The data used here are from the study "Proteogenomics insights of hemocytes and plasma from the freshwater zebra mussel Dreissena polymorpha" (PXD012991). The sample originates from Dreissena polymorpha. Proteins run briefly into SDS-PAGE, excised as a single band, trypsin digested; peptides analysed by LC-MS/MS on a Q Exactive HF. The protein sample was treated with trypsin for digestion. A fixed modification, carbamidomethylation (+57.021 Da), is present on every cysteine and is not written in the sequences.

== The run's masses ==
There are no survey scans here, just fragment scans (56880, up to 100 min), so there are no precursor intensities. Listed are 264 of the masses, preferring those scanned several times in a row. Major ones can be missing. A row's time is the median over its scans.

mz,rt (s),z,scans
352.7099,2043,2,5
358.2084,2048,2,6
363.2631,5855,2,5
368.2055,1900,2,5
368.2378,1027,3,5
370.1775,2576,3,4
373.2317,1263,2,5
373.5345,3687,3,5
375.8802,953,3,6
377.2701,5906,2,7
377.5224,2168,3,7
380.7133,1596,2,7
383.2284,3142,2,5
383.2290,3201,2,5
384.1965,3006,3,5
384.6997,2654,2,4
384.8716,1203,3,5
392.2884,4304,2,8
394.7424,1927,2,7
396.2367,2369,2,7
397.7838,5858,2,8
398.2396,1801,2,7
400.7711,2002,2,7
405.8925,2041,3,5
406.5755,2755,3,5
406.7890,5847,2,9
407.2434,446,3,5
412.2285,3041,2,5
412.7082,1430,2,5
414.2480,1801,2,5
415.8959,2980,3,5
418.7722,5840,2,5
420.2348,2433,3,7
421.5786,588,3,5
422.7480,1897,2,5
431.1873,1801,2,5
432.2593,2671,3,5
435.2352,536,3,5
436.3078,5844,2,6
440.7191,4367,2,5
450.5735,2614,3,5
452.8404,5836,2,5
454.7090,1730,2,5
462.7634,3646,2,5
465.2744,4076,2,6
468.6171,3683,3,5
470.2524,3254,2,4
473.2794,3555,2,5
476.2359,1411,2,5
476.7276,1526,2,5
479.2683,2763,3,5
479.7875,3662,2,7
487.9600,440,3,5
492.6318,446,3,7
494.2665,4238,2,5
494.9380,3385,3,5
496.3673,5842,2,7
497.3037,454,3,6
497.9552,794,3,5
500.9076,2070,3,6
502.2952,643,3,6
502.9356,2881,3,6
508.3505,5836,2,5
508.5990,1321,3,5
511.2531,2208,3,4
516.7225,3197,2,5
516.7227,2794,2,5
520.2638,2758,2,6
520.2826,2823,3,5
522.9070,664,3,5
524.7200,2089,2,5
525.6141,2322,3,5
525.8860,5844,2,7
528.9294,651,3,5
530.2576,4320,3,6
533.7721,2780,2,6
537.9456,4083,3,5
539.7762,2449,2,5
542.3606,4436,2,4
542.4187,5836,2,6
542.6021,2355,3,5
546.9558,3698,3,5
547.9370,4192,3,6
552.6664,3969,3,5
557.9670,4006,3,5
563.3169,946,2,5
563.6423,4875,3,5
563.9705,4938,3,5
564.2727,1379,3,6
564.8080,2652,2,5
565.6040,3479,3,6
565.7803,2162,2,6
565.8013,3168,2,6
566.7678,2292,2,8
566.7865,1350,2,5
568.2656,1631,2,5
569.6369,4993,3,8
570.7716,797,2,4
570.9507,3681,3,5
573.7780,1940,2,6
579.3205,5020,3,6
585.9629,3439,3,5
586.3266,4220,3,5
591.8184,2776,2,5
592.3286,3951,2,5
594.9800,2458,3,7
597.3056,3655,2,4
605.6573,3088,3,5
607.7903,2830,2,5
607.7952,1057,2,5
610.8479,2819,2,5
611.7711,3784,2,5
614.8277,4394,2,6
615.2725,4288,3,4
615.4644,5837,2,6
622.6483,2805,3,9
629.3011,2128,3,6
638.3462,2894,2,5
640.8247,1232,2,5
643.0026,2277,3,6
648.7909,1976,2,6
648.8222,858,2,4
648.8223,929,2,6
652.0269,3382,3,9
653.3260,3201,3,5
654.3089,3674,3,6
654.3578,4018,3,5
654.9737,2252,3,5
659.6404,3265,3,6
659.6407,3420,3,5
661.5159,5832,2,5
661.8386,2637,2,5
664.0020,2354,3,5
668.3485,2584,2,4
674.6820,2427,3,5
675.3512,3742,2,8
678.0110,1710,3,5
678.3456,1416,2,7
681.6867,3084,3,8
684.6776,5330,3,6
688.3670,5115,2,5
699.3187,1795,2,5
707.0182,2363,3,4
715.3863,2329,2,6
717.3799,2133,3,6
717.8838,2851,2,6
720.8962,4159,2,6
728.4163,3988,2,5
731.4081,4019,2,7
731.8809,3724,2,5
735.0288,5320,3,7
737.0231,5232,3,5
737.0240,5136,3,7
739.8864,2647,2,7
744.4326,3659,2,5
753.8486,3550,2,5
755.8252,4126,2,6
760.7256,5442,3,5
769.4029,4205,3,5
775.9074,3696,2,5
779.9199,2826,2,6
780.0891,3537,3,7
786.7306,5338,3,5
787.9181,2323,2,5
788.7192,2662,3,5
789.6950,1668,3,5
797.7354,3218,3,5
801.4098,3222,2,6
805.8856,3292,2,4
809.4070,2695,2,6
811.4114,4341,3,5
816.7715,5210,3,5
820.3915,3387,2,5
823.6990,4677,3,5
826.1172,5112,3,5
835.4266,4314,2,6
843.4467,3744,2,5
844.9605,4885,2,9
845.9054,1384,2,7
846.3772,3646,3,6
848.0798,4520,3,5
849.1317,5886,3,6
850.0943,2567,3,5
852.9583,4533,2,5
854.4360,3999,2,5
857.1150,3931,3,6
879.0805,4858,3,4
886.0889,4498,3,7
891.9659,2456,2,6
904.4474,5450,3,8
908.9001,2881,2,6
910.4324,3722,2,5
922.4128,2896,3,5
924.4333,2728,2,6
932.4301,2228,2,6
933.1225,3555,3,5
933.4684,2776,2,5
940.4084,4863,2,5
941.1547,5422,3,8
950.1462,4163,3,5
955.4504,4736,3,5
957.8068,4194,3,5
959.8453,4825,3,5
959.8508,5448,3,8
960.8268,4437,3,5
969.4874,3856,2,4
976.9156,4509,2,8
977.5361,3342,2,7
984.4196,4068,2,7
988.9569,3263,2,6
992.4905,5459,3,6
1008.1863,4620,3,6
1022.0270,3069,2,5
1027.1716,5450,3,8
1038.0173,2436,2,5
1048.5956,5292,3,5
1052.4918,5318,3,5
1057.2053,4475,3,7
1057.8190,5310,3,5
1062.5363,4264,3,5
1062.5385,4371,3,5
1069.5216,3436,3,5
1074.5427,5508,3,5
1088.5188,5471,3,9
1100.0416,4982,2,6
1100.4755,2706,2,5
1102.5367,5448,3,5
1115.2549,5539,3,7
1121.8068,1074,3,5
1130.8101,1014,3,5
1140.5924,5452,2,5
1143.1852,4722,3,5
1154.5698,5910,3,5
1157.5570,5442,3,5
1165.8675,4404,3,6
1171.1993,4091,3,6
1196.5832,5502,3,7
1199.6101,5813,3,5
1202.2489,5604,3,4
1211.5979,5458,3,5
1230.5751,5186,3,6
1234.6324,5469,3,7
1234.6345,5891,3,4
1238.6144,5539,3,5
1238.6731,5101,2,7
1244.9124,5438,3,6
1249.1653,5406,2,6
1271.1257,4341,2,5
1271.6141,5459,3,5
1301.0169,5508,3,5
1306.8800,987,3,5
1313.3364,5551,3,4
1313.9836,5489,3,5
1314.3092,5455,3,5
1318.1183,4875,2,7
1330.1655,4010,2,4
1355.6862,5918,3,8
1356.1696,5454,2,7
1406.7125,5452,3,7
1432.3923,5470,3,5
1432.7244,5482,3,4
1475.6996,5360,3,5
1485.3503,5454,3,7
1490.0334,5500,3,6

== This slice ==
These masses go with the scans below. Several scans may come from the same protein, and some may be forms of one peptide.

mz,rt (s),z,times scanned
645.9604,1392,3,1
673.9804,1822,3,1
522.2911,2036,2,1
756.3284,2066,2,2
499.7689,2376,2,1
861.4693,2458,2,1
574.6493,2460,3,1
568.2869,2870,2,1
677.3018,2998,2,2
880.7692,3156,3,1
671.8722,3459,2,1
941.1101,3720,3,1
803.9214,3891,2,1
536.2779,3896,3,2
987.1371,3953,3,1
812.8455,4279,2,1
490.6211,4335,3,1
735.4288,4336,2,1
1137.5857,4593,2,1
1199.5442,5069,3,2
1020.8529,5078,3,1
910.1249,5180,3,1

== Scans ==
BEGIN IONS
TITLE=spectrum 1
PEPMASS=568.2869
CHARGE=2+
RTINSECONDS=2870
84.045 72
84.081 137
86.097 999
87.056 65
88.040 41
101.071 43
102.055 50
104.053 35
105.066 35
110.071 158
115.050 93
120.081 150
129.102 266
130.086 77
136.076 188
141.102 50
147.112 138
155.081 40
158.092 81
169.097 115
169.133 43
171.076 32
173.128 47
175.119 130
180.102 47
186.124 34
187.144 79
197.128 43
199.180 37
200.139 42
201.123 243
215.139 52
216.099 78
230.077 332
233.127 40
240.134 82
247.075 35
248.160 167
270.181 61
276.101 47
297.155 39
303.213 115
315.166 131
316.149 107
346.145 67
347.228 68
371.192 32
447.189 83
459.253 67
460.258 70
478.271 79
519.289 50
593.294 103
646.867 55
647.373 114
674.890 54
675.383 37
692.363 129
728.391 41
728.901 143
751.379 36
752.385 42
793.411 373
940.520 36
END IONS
Interpreted peaks:
147.112,y1+ +K
248.160,y2+ +T
347.228,y3+ +V
478.271,y4+ +M
593.294,y5+ +D
692.363,y6+ +V
793.411,y7+ +T
115.050,b2+ +GG
230.077,b3+ +D
129.102,y1-H2O+
130.086,y1-NH3+
460.258,y4-H2O+
87.056,a2+
173.128,internal-TV-CO
187.144,internal-IT-CO
197.128,internal-IT-H2O
201.123,internal-TV
215.139,internal-IT
247.075,internal-DM
316.149,internal-TVD
346.145,internal-VDM
447.189,internal-TVDM
84.081,immonium K-NH3
86.097,immonium L/I
88.040,immonium D
104.053,immonium M
Potential peptides: {"GGDITVDMVTK": "near certain"}

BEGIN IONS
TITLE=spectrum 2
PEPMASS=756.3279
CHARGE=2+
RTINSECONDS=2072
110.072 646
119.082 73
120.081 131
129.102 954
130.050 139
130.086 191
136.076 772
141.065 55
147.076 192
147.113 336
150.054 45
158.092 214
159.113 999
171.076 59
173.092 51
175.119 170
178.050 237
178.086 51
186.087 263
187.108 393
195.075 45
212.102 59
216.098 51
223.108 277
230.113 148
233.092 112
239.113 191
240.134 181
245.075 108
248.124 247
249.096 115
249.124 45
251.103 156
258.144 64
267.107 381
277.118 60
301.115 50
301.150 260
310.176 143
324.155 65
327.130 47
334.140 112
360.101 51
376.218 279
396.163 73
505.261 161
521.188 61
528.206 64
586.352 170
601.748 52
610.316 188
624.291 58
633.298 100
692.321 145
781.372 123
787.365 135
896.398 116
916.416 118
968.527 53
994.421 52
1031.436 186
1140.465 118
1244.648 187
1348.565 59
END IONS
Interpreted peaks:
147.076,y1+ +Q
248.124,y2+ +T
376.218,y3+ +K
505.261,y4+ +E
781.372,y6+ +FE
896.398,y7+ +D
1140.465,y9+ +DE
187.108,b2+ +SV
301.150,b3+ +N
130.050,y1-NH3+
230.113,y2-H2O+
159.113,a2+
301.115,internal-NAD
360.101,internal-DED
521.188,internal-EDFE
120.081,immonium F
Potential peptides: {"SVNADEDFEEKTQ": "near certain"}

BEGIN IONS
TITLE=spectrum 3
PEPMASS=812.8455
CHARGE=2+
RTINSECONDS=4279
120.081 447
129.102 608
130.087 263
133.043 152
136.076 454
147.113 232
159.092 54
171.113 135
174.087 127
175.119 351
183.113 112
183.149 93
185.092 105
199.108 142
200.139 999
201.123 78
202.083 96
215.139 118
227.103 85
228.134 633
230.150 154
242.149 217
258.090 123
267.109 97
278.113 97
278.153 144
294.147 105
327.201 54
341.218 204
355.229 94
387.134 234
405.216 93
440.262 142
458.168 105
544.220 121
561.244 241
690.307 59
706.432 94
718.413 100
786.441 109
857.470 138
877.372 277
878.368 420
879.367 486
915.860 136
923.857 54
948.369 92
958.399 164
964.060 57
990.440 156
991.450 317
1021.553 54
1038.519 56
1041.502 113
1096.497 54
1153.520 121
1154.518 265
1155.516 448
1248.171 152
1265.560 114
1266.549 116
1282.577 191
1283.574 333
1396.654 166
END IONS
Interpreted peaks: no ion series assigned
Potential peptides: unassigned

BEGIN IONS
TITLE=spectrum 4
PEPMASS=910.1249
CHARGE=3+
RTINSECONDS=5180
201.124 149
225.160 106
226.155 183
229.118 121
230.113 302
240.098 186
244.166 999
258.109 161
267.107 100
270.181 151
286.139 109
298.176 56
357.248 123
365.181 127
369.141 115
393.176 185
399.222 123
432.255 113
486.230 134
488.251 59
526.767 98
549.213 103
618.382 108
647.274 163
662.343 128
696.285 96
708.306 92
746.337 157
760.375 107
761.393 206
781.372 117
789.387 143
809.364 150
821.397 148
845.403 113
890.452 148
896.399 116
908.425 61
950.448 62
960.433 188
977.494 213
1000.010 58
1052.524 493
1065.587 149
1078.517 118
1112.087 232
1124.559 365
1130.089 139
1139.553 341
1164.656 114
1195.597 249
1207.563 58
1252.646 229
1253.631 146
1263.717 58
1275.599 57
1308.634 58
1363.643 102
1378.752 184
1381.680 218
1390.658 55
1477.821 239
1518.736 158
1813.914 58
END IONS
Interpreted peaks:
244.166,y2+ +PK
357.248,y3+ +L
1052.524,y9+
526.767,y9++
1139.553,y10+ +S
1252.646,y11+ +L
1381.680,y12+ +E
1518.736,y13+ +H
270.181,b3+ +IGV
399.222,b4+ +E
226.155,y2-H2O+
286.139,internal-GVE
298.176,internal-LSP
549.213,internal-PGSCF
696.285,internal-PGSCFF
Potential peptides: {"IGVEQELFFFHELSPGSCFFLPK": "very likely"}
Further peaks fit a co-eluting peptide: TGAYLPGAYEEVVDVVNAYVLTEKK/3 at m/z 910.15, with b3+ 230.113, b4+ 393.176, y5+ 618.382, y9+ 1065.587, y10+ 1164.656, y12+ 1378.752, y13+ 1477.821

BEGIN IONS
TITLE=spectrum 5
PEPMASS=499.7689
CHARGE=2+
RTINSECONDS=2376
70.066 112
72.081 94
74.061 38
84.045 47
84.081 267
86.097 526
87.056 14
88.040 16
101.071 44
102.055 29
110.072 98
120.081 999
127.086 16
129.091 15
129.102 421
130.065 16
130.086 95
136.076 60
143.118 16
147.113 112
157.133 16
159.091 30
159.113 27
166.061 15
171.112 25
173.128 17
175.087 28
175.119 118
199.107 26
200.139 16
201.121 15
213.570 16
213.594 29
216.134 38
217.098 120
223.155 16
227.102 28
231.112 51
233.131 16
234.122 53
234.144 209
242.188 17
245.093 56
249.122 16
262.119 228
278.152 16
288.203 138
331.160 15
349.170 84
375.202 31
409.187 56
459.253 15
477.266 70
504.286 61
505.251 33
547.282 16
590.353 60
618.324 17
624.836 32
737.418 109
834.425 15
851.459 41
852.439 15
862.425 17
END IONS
Interpreted peaks:
147.113,y1+ +K
234.144,y2+ +S
349.170,y3+ +D
477.266,y4+ +K
590.353,y5+ +L
737.418,y6+ +F
851.459,y7+ +N
262.119,b2+ +FN
409.187,b3+ +F
129.102,y1-H2O+
130.086,y1-NH3+
216.134,y2-H2O+
331.160,y3-H2O+
459.253,y4-H2O+
245.093,b2-NH3+
234.122,a2+
242.188,internal-LK
375.202,internal-NFL
84.081,immonium K-NH3
86.097,immonium L/I
87.056,immonium N
88.040,immonium D
120.081,immonium F
Potential peptides: {"FNFLKDSK": "near certain"}

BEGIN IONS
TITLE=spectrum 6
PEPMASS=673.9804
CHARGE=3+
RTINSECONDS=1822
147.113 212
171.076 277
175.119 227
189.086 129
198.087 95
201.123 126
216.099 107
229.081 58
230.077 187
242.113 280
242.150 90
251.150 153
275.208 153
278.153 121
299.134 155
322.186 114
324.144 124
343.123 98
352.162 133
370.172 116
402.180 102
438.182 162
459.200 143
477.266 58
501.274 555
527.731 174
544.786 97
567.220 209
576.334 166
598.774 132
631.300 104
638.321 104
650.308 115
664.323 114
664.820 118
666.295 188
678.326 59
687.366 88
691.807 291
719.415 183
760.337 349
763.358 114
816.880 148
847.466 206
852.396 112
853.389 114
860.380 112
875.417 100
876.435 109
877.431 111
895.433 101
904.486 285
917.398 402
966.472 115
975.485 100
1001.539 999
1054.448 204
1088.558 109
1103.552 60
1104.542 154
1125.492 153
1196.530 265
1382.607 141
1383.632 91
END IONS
Interpreted peaks:
147.113,y1+ +K
278.153,y2+ +M
438.182,y3+ +C
567.220,y4+ +E
666.295,y5+ +V
402.180,y6++ +H
860.380,y7+ +G
917.398,y8+ +G
459.200,y8++
1054.448,y9+ +H
527.731,y9++
1125.492,y10+ +A
1196.530,y11+ +A
598.774,y11++
1382.607,y12+ +W
691.807,y12++
760.337,y13++ +H
816.880,y14++ +L
852.396,y15++ +A
216.099,b3+ +AGS
501.274,b6+ +TAL
638.321,b7+ +H
895.433,b9+ +WA
966.472,b10+ +A
1103.552,b11+ +H
198.087,b3-H2O+
299.134,b4-H2O+
370.172,b5-H2O+
877.431,b9-H2O+
171.076,internal-ST-H2O
189.086,internal-ST
251.150,internal-LH
322.186,internal-ALH
324.144,internal-HW
Potential peptides: {"AGSTALHWAAHGGHVECMK": "near certain"}

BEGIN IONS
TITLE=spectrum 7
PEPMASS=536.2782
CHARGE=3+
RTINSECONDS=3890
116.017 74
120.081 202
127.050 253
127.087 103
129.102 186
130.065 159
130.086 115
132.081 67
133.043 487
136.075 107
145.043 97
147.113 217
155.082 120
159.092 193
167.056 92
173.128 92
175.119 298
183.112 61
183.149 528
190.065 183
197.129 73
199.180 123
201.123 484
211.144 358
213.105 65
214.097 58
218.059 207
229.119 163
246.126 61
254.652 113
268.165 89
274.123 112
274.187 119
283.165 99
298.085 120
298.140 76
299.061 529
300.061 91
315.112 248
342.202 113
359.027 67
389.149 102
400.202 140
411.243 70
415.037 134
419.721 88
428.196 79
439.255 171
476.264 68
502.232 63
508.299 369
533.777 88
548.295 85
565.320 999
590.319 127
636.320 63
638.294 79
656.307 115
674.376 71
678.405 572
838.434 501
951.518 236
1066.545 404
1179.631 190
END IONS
Interpreted peaks:
175.119,y1+ +R
274.187,y2+ +V
411.243,y3+ +H
508.299,y4+ +P
254.652,y4++
565.320,y5+ +G
283.165,y5++
678.405,y6+ +L
838.434,y7+ +C
419.721,y7++
951.518,y8+ +L
476.264,y8++
1066.545,y9+ +D
533.777,y9++
1179.631,y10+ +I
590.319,y10++
218.059,b2+ +CG
315.112,b3+ +P
428.196,b4+ +L
656.307,b6+ +ID
548.295,y5-NH3+
638.294,b6-H2O+
133.043,a1+
190.065,a2+
400.202,a4+
127.087,internal-GP-CO
155.082,internal-GP
183.149,internal-PL-CO
201.123,internal-ID-CO
211.144,internal-PL
229.119,internal-ID
246.126,internal-LC-CO
268.165,internal-GPL
274.123,internal-LC
342.202,internal-LID
389.149,internal-DLC
439.255,internal-PLID
502.232,internal-IDLC
Potential peptides: {"CGPLIDLCLGPHVR": "near certain"}

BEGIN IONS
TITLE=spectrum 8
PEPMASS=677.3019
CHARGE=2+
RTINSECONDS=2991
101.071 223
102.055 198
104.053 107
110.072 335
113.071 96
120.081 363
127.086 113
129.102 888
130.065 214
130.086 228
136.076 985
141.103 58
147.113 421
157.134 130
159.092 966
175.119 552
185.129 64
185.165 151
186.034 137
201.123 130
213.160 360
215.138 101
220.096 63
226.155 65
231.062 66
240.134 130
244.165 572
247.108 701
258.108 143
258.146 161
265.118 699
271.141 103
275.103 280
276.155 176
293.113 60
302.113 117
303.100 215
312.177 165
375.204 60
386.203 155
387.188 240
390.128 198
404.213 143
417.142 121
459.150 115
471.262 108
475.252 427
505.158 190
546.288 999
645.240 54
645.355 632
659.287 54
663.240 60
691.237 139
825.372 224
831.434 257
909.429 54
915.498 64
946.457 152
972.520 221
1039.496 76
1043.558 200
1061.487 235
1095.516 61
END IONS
Interpreted peaks:
147.113,y1+ +K
276.155,y2+ +E
404.213,y3+ +Q
475.252,y4+ +A
546.288,y5+ +A
645.355,y6+ +V
831.434,y7+ +W
946.457,y8+ +D
1061.487,y9+ +D
293.113,b2+ +EY
129.102,y1-H2O+
130.086,y1-NH3+
258.146,y2-H2O+
386.203,y3-H2O+
387.188,y3-NH3+
275.103,b2-H2O+
390.128,b3-H2O+
505.158,b4-H2O+
691.237,b5-H2O+
102.055,a1+
265.118,a2+
231.062,internal-DD
258.108,internal-QE
271.141,internal-AAQ
302.113,internal-DW
417.142,internal-DDW
101.071,immonium Q
136.076,immonium Y
159.092,immonium W
Potential peptides: {"EYDDWVAAQEK": "near certain"}

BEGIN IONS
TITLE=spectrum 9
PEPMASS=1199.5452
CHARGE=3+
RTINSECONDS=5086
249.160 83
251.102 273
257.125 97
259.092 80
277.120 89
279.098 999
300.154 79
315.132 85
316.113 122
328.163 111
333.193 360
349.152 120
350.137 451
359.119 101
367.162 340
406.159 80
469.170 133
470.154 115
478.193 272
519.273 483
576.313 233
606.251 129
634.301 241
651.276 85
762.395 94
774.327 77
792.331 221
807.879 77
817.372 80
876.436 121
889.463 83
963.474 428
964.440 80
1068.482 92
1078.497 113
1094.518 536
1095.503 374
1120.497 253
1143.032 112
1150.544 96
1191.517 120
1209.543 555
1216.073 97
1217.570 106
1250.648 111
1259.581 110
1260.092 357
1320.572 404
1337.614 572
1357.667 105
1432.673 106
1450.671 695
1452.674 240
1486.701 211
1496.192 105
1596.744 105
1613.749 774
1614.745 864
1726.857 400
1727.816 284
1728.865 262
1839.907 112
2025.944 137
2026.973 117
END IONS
Interpreted peaks:
333.193,y2+ +WK
519.273,y3+ +W
634.301,y4+ +D
762.395,y5+ +K
876.436,y6+ +N
963.474,y7+ +S
1094.518,y8+ +M
1209.543,y9+ +D
1337.614,y10+ +Q
1450.671,y11+ +I
1613.749,y12+ +Y
1726.857,y13+ +L
1839.907,y14+ +L
2025.944,y16+ +GE
1216.073,y19++ +FEE
1259.581,y20++ +S
279.098,b2+ +YD
350.137,b3+ +A
478.193,b4+ +Q
606.251,b5+ +Q
1191.517,y9-H2O+
1320.572,y10-NH3+
1432.673,y11-H2O+
1596.744,y12-NH3+
1614.745,y26-NH3++
251.102,a2+
257.125,internal-QQ
259.092,internal-EE
277.120,internal-FE
300.154,internal-GEL
315.132,internal-DAQ
316.113,internal-EEG
328.163,internal-AQQ
359.119,internal-NDE
406.159,internal-FEE
1260.092,y20++ 13C
Potential peptides: {"YDAQQNDELSFEEGELLYIQDMSNKDWWK picked at isotope +2": "very likely"}

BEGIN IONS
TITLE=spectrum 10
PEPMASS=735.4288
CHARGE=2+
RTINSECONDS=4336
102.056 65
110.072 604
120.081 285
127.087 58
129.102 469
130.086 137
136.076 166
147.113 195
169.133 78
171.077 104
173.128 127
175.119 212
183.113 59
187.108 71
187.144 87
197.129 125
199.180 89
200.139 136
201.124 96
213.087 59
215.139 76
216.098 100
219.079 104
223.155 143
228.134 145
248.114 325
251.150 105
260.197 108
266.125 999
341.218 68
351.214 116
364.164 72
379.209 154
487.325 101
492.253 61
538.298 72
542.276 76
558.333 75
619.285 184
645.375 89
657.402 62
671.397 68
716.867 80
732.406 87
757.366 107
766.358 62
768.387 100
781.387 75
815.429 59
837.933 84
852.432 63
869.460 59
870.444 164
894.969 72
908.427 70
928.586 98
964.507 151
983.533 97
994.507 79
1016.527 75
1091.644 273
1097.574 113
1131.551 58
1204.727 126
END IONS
Interpreted peaks:
147.113,y1+ +K
260.197,y2+ +I
487.325,y4+ +NL
928.586,y8+
1091.644,y9+ +Y
1204.727,y10+ +I
671.397,y11++ +H
266.125,b3+ +GAH
379.209,b4+ +I
542.276,b5+ +Y
757.366,b7+ +NT
870.444,b8+ +L
983.533,b9+ +I
1097.574,b10+ +N
129.102,y1-H2O+
130.086,y1-NH3+
248.114,b3-H2O+
852.432,b8-H2O+
351.214,a4+
187.144,internal-TL-CO
197.129,internal-TL-H2O
200.139,internal-IN-CO
215.139,internal-TL
216.098,internal-NT
223.155,internal-HI-CO
228.134,internal-IN
251.150,internal-HI
341.218,internal-LIN
110.072,immonium H
136.076,immonium Y
Potential peptides: {"GAHIYNTLINLIK": "near certain"}
Further peaks fit a co-eluting peptide: ETFLAAAFPSACGK/2 at m/z 735.36, with y3+ 364.164, y6+ 619.285, y7+ 766.358, y9+ 908.427

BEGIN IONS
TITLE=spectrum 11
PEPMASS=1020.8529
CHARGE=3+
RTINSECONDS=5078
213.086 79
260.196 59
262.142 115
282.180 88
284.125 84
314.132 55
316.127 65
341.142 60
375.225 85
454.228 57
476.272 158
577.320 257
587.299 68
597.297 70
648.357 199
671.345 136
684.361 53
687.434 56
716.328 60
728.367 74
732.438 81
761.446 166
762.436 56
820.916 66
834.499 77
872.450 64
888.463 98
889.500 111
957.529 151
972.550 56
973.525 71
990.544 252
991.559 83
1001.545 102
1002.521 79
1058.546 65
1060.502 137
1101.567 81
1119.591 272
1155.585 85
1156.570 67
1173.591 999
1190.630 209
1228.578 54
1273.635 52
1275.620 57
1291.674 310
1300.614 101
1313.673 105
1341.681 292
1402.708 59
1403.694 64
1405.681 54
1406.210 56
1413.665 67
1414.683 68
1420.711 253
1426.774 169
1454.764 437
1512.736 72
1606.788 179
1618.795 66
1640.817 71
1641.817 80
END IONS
Interpreted peaks:
262.142,y2+ +DK
375.225,y3+ +L
476.272,y4+ +T
577.320,y5+ +T
648.357,y6+ +A
761.446,y7+ +L
889.500,y8+ +Q
990.544,y9+ +T
1119.591,y10+ +E
1190.630,y11+ +A
1291.674,y12+ +T
1420.711,y13+ +E
1606.788,y14+ +W
684.361,b6+
888.463,b8+ +GF
1001.545,b9+ +L
1173.591,b11+ +GD
587.299,b11++
1341.681,b13+ +PA
671.345,b13++
1454.764,b14+ +L
820.916,b15++ +W
972.550,y9-H2O+
973.525,y9-NH3+
1101.567,y10-H2O+
1402.708,y13-H2O+
1403.694,y13-NH3+
1155.585,b11-H2O+
1156.570,b11-NH3+
1426.774,a14+
213.086,internal-DP
282.180,internal-PAL
284.125,internal-PEG
316.127,internal-WE
Potential peptides: {"LSTRPEGFLGDPALWETAETQLATTLDK": "near certain"}

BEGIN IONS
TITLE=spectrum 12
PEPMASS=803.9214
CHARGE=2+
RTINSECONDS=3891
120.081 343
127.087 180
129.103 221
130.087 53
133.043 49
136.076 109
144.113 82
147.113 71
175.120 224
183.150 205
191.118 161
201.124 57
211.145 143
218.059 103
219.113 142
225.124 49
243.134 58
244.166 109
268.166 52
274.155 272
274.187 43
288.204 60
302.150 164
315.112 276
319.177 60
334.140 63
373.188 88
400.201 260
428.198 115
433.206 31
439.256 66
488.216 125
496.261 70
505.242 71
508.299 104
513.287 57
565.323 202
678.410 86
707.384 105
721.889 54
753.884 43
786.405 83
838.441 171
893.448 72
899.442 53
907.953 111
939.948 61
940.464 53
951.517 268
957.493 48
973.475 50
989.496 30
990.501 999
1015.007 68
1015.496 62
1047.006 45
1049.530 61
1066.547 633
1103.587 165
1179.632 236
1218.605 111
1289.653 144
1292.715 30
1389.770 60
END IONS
The same neutral mass as scan 7, at another charge and at about the same time. Recurring here: that scan's y2+, y4+, y5+, y6+, y7+, y8+, y9+ and y10+.
Interpreted peaks:
175.120,y1+ +R
274.187,y2+ +V
508.299,y4+ +PH
565.323,y5+ +G
678.410,y6+ +L
838.441,y7+ +C
951.517,y8+ +L
1066.547,y9+ +D
1179.632,y10+ +I
1292.715,y11+ +L
1389.770,y12+ +P
218.059,b2+ +CG
315.112,b3+ +P
428.198,b4+ +L
1049.530,y9-NH3+
133.043,a1+
400.201,a4+
268.166,internal-GPL
439.256,internal-PLID
Potential peptides: {"CGPLIDLCLGPHVR": "very likely"}

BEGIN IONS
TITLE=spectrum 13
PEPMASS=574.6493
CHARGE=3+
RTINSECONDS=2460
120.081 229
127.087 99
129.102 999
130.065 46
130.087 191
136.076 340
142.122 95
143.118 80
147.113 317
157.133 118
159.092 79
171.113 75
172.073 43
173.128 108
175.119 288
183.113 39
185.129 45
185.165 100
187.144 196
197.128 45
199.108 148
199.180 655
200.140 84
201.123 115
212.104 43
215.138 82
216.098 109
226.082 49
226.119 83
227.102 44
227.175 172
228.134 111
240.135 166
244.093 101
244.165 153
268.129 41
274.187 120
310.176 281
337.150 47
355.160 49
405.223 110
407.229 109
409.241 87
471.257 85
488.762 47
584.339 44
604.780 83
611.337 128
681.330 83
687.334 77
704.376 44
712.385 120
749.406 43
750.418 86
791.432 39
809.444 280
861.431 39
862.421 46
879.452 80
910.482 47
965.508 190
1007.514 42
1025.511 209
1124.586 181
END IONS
Interpreted peaks:
147.113,y1+ +K
310.176,y2+ +Y
409.241,y3+ +V
611.337,y5+ +TT
712.385,y6+ +T
809.444,y7+ +P
405.223,y7++
910.482,y8+ +T
1025.511,y9+ +D
1124.586,y10+ +V
227.175,b2+ +IL
129.102,y1-H2O+
130.087,y1-NH3+
791.432,y7-H2O+
1007.514,y9-H2O+
199.180,a2+
471.257,internal-NEKV
136.076,immonium Y
Potential peptides: {"ILNEKVDTPTTTVYK": "near certain"}

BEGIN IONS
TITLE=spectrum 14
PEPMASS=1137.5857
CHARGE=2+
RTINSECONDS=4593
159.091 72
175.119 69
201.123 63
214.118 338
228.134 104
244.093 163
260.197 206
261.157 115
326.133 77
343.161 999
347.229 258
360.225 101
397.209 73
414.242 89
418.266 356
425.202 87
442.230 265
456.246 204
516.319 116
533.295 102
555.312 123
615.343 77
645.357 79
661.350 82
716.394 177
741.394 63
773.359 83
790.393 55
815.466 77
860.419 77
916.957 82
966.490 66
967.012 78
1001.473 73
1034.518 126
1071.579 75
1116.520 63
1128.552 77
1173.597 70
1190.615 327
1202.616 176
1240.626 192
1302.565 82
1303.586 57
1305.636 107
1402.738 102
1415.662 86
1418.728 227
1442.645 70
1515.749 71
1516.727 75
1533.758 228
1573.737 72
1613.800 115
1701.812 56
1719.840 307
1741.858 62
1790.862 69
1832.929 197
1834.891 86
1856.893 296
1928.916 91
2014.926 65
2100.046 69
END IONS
Interpreted peaks:
260.197,y2+ +LK
347.229,y3+ +S
418.266,y4+ +A
533.295,y5+ +D
661.350,y6+ +Q
790.393,y7+ +E
1034.518,y9+ +PF
1190.615,y10+ +R
1305.636,y11+ +D
1418.728,y12+ +L
1533.758,y13+ +D
1719.840,y14+ +W
860.419,y14++
1832.929,y15+ +L
916.957,y15++
966.490,y16++ +V
214.118,b2+ +VN
343.161,b3+ +E
442.230,b4+ +V
555.312,b5+ +L
741.394,b6+ +W
1240.626,b10+
1613.800,b13+ +PFE
1741.858,b14+ +Q
1856.893,b15+ +D
2014.926,b17+ +AS
773.359,y7-NH3+
1173.597,y10-NH3+
1515.749,y13-H2O+
1516.727,y13-NH3+
1701.812,y14-H2O+
326.133,b3-NH3+
425.202,b4-NH3+
201.123,internal-SL
244.093,internal-NE
456.246,internal-NEVL
159.091,immonium W
Potential peptides: {"VNEVLWDLDRPFEQDASLK": "very likely"}

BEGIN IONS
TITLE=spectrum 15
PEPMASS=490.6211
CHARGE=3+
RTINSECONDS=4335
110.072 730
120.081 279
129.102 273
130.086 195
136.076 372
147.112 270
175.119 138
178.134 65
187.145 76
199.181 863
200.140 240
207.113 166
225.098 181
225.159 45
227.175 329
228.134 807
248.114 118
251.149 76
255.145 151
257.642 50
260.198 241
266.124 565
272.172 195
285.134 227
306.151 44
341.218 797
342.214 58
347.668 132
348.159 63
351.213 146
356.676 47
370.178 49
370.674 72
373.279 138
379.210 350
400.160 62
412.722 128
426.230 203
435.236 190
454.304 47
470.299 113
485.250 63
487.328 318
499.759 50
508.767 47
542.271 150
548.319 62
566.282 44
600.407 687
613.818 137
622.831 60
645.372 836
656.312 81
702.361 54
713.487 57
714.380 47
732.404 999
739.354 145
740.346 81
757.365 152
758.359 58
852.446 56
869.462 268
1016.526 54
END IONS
Same neutral mass as scan 10, at another charge and at about the same time. Shared peaks include scan 10's b3+, b4+, b5+, b7+, y1+, y2+ and y4+.
Interpreted peaks:
147.112,y1+ +K
260.198,y2+ +I
373.279,y3+ +L
187.145,y3++
487.328,y4+ +N
600.407,y5+ +I
713.487,y6+ +L
266.124,b3+ +GAH
379.210,b4+ +I
542.271,b5+ +Y
656.312,b6+ +N
757.365,b7+ +T
129.102,y1-H2O+
130.086,y1-NH3+
470.299,y4-NH3+
248.114,b3-H2O+
739.354,b7-H2O+
740.346,b7-NH3+
370.178,b7-H2O++
370.674,b7-NH3++
852.446,b8-H2O+
351.213,a4+
341.218,internal-LIN
454.304,internal-LINL
485.250,internal-AHIY
110.072,immonium H
136.076,immonium Y
Potential peptides: {"GAHIYNTLINLIK": "near certain"}
Further peaks fit a co-eluting peptide: ILLDFHSPYLPR/3 at m/z 490.94, with y1+ 175.119, b2+ 227.175, y2+ 272.172, y4+ 548.319, y5+ 645.372, y6+ 732.404, y7+ 869.462, y8+ 1016.526

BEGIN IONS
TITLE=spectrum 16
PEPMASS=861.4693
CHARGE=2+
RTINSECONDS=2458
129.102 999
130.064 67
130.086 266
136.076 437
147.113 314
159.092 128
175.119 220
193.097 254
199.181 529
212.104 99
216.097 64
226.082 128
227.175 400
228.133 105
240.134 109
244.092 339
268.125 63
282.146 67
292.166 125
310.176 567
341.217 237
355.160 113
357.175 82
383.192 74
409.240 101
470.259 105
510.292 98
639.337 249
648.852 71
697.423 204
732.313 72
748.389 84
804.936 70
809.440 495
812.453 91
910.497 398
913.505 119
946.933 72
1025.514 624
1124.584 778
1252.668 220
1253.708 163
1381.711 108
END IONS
Same neutral mass as scan 13, at another charge and at about the same time. Shared peaks include scan 13's b2+, y1+, y2+, y3+, y7+, y8+, y9+ and y10+.
Interpreted peaks:
147.113,y1+ +K
310.176,y2+ +Y
409.240,y3+ +V
510.292,y4+ +T
809.440,y7+ +PTT
910.497,y8+ +T
1025.514,y9+ +D
1124.584,y10+ +V
1252.668,y11+ +K
1381.711,y12+ +E
748.389,y13++ +N
804.936,y14++ +L
227.175,b2+ +IL
341.217,b3+ +N
470.259,b4+ +E
697.423,b6+ +KV
812.453,b7+ +D
913.505,b8+ +T
129.102,y1-H2O+
130.086,y1-NH3+
292.166,y2-H2O+
199.181,a2+
216.097,internal-NE-CO
226.082,internal-NE-H2O
228.133,internal-LN
244.092,internal-NE
357.175,internal-LNE
136.076,immonium Y
Potential peptides: {"ILNEKVDTPTTTVYK": "near certain"}

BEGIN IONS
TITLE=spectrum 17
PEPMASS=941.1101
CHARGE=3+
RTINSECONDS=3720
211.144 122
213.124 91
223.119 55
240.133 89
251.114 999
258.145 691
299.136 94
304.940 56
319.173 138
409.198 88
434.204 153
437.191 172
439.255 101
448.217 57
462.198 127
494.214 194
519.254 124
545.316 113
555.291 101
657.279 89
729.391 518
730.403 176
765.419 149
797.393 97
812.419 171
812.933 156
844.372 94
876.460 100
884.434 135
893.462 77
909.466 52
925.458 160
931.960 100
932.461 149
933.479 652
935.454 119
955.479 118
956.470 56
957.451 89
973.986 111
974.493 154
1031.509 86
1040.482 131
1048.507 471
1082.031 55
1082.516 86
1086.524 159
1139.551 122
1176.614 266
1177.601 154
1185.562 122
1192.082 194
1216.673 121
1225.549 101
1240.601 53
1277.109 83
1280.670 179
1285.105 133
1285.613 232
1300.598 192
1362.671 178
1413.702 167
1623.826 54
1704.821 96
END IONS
Interpreted peaks:
555.291,y5+
765.419,y7+ +PL
925.458,y8+ +C
1040.482,y9+ +D
1139.551,y10+ +V
1240.601,y11+ +T
258.145,b3+ +SGL
240.133,b3-H2O+
1285.613,b12-H2O+
Potential peptides: {"SGLIPSNYVEENM[Oxidation]ETVDCPLHEAAK picked at isotope +2": "likely", "SGLIPSN[Deamidated]YVEENM[Oxidation]ETVDCPLHEAAK picked at isotope +1": "long shot"}

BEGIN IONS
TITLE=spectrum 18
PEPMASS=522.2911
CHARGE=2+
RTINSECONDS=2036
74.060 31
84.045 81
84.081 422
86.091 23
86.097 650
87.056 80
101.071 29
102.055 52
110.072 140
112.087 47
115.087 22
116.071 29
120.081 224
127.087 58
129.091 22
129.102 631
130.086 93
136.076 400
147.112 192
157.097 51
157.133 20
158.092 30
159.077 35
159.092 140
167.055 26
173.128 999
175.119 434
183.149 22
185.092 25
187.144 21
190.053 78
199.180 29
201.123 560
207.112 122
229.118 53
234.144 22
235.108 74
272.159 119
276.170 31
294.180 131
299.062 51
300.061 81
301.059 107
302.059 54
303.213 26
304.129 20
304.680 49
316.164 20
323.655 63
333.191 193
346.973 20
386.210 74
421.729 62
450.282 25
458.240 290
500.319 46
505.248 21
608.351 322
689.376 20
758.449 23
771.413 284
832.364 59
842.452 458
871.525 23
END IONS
Interpreted peaks:
175.119,y1+ +R
303.213,y2+ +K
450.282,y3+ +F
608.351,y5+ +SA
304.680,y5++
771.413,y6+ +Y
386.210,y6++
842.452,y7+ +A
421.729,y7++
201.123,b2+ +SL
272.159,b3+ +A
158.092,y1-NH3+
173.128,a2+
159.077,internal-SA
207.112,internal-AY-CO
235.108,internal-AY
276.170,internal-FK
84.081,immonium K-NH3
86.097,immonium L/I
112.087,immonium R-NH3
120.081,immonium F
136.076,immonium Y
Potential peptides: {"SLAYSAFKR picked at isotope +1": "near certain"}

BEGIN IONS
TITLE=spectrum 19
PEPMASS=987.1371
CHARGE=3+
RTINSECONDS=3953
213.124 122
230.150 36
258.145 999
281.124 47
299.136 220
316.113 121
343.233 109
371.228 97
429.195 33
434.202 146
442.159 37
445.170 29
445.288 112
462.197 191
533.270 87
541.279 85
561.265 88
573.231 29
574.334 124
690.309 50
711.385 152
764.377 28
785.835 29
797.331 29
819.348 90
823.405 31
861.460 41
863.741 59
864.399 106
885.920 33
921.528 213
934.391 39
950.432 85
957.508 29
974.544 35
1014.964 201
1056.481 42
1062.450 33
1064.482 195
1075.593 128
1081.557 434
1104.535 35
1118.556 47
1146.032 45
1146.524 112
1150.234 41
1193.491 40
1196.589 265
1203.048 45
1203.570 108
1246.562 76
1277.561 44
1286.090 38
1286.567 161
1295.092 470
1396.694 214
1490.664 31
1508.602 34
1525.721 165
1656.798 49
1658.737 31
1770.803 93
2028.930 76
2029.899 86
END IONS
Interpreted peaks:
445.288,y4+
574.334,y5+ +E
711.385,y6+ +H
921.528,y8+ +PL
1081.557,y9+ +C
541.279,y9++
1196.589,y10+ +D
1396.694,y12+ +TV
1525.721,y13+ +E
1656.798,y14+ +M
1770.803,y15+ +N
885.920,y15++
950.432,y16++ +E
2028.930,y17+ +E
1014.964,y17++
1064.482,y18++ +V
1146.032,y19++ +Y
1203.048,y20++ +N
1246.562,y21++ +S
1295.092,y22++ +P
258.145,b3+ +SGL
371.228,b4+ +I
1286.090,y22-H2O++
1286.567,b12-NH3+
230.150,a3+
343.233,a4+
281.124,internal-PSN-H2O
299.136,internal-PSN
462.197,internal-PSNY
561.265,internal-PSNYV
690.309,internal-PSNYVE
1146.524,y19++ 13C
Potential peptides: {"SGLIPSNYVEENMETVDCPLHEAAKR": "near certain"}

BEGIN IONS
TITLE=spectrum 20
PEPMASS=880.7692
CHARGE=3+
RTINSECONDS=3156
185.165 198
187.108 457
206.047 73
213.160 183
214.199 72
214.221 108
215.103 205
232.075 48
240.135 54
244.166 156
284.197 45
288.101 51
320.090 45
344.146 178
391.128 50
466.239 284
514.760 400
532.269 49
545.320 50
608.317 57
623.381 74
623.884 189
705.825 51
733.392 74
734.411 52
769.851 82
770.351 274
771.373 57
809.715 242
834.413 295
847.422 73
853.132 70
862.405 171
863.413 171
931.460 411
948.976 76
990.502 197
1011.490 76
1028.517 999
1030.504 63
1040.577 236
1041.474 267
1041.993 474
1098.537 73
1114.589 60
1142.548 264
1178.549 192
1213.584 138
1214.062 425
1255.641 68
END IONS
Interpreted peaks:
608.317,y5+
834.413,y7+ +PE
931.460,y8+ +P
466.239,y8++
1028.517,y9+ +P
514.760,y9++
1142.548,y10+ +N
1255.641,y11+ +L
1213.584,y22++
215.103,b2+ +DV
344.146,b3+ +E
1011.490,y9-NH3+
187.108,a2+
Potential peptides: {"DVEAGDQGDKLKELNPPPEFQASR": "very likely"}

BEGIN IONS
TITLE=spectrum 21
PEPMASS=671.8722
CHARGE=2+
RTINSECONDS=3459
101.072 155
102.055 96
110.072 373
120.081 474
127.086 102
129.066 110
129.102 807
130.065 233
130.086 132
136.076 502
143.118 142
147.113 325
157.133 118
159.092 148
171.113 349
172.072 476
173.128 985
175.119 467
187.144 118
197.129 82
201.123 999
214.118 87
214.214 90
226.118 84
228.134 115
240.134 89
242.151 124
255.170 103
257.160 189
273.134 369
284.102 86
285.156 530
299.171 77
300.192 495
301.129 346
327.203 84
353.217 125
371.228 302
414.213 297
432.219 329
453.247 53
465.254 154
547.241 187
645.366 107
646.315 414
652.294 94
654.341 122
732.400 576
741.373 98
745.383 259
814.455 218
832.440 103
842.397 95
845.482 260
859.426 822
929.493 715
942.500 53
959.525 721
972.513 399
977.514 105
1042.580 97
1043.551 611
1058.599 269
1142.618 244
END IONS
Interpreted peaks:
175.119,y1+ +R
432.219,y3+ +QE
646.315,y5+ +VD
745.383,y6+ +V
859.426,y7+ +N
972.513,y8+ +I
1043.551,y9+ +A
1142.618,y10+ +V
201.123,b2+ +SI
300.192,b3+ +V
371.228,b4+ +A
414.213,y3-H2O+
842.397,y7-NH3+
353.217,b4-H2O+
173.128,a2+
299.171,internal-AIN
327.203,internal-INV
101.072,immonium Q
102.055,immonium E
Potential peptides: {"SIVAINVVDQER": "toss-up", "SLVAINVVDQER": "toss-up"}

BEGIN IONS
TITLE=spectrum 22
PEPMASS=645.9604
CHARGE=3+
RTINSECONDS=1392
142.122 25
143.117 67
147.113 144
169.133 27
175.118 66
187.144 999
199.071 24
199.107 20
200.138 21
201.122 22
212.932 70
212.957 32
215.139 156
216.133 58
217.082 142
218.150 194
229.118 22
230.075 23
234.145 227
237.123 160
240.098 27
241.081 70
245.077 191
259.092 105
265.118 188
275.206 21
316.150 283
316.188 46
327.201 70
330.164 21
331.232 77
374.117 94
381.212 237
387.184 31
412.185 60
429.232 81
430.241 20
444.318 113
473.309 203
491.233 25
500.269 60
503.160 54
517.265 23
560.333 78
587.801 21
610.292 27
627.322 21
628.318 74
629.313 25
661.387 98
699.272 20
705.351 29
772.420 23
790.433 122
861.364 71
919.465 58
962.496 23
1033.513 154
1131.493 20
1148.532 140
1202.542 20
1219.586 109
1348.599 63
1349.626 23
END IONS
Interpreted peaks:
147.113,y1+ +K
275.206,y2+ +K
473.309,y4+ +PT
560.333,y5+ +S
661.387,y6+ +T
790.433,y7+ +E
919.465,y8+ +E
1033.513,y9+ +N
517.265,y9++
1148.532,y10+ +D
1219.586,y11+ +A
610.292,y11++
1348.599,y12+ +E
861.364,y15++ +DEE
215.139,b2+ +TL
330.164,b3+ +D
772.420,y7-H2O+
1202.542,y11-NH3+
699.272,b6-H2O+
187.144,a2+
199.107,internal-PT
201.122,internal-LD-CO
217.082,internal-DE-CO
229.118,internal-LD
230.075,internal-DN
241.081,internal-EE-H2O
245.077,internal-DE
259.092,internal-EE
327.201,internal-PTK
374.117,internal-DEE
387.184,internal-TSPT
503.160,internal-DEEE
Potential peptides: {"TLDEEEADNEETSPTKK": "near certain"}

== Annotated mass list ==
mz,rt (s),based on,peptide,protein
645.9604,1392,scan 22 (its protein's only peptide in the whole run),TLDEEEADNEETSPTKK,Uncharacterized protein (A0A9D4N345) (rests on one peptide)
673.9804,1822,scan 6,AGSTALHWAAHGGHVECMK,Osteoclast-stimulating factor 1 (A0A9D4KGK6)
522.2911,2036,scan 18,SLAYSAFKR picked at isotope +1,Uncharacterized protein (A0A9D4G540)
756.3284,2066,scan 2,SVNADEDFEEKTQ,threonine--tRNA ligase (A0A9D4DAY6)
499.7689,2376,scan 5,FNFLKDSK,threonine--tRNA ligase (A0A9D4DAY6)
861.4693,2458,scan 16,ILNEKVDTPTTTVYK,threonine--tRNA ligase (A0A9D4DAY6)
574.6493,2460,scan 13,ILNEKVDTPTTTVYK,threonine--tRNA ligase (A0A9D4DAY6)
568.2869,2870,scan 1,GGDITVDMVTK,Uncharacterized protein (A0A9D4G540)
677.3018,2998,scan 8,EYDDWVAAQEK,threonine--tRNA ligase (A0A9D4DAY6)
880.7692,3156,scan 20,DVEAGDQGDKLKELNPPPEFQASR,threonine--tRNA ligase (A0A9D4DAY6)
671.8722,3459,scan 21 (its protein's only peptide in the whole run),SIVAINVVDQER (I or L uncertain),Thiopurine S-methyltransferase (A0A9D4CWY7) (rests on one peptide)
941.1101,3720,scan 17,SGLIPSNYVEENM[Oxidation]ETVDCPLHEAAK picked at isotope +2 (uncertain),Osteoclast-stimulating factor 1 (A0A9D4KGK6)
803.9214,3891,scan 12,CGPLIDLCLGPHVR,threonine--tRNA ligase (A0A9D4DAY6)
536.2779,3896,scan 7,CGPLIDLCLGPHVR,threonine--tRNA ligase (A0A9D4DAY6)
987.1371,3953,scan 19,SGLIPSNYVEENMETVDCPLHEAAKR,Osteoclast-stimulating factor 1 (A0A9D4KGK6)
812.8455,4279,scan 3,unassigned,-
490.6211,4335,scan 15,GAHIYNTLINLIK,threonine--tRNA ligase (A0A9D4DAY6)
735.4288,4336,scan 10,GAHIYNTLINLIK,threonine--tRNA ligase (A0A9D4DAY6)
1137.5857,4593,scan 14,VNEVLWDLDRPFEQDASLK,threonine--tRNA ligase (A0A9D4DAY6)
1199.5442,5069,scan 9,YDAQQNDELSFEEGELLYIQDMSNKDWWK picked at isotope +2,Osteoclast-stimulating factor 1 (A0A9D4KGK6)
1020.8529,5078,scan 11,LSTRPEGFLGDPALWETAETQLATTLDK,threonine--tRNA ligase (A0A9D4DAY6)
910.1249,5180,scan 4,IGVEQELFFFHELSPGSCFFLPK,threonine--tRNA ligase (A0A9D4DAY6)

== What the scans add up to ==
- Scans 1 and 18: 2 peptides of Uncharacterized protein (DPMN_139111, A0A9D4G540). These scans cover residues 86-96 and 303-311 of its 818 residues.
- Scans 2, 4, 5, 7, 8, 10, 11, 12, 13, 14, 15, 16 and 20: 10 peptides of threonine--tRNA ligase (DPMN_048285, A0A9D4DAY6). These scans cover residues 12-35, 45-55, 97-115, 213-241, 300-335, 472-499 and 683-703 of its 703 residues.
- Scans 6, 9, 17 and 19: 4 peptides of Osteoclast-stimulating factor 1 (DPMN_112579, A0A9D4KGK6). These scans cover residues 28-56, 63-88 and 110-128 of its 156 residues.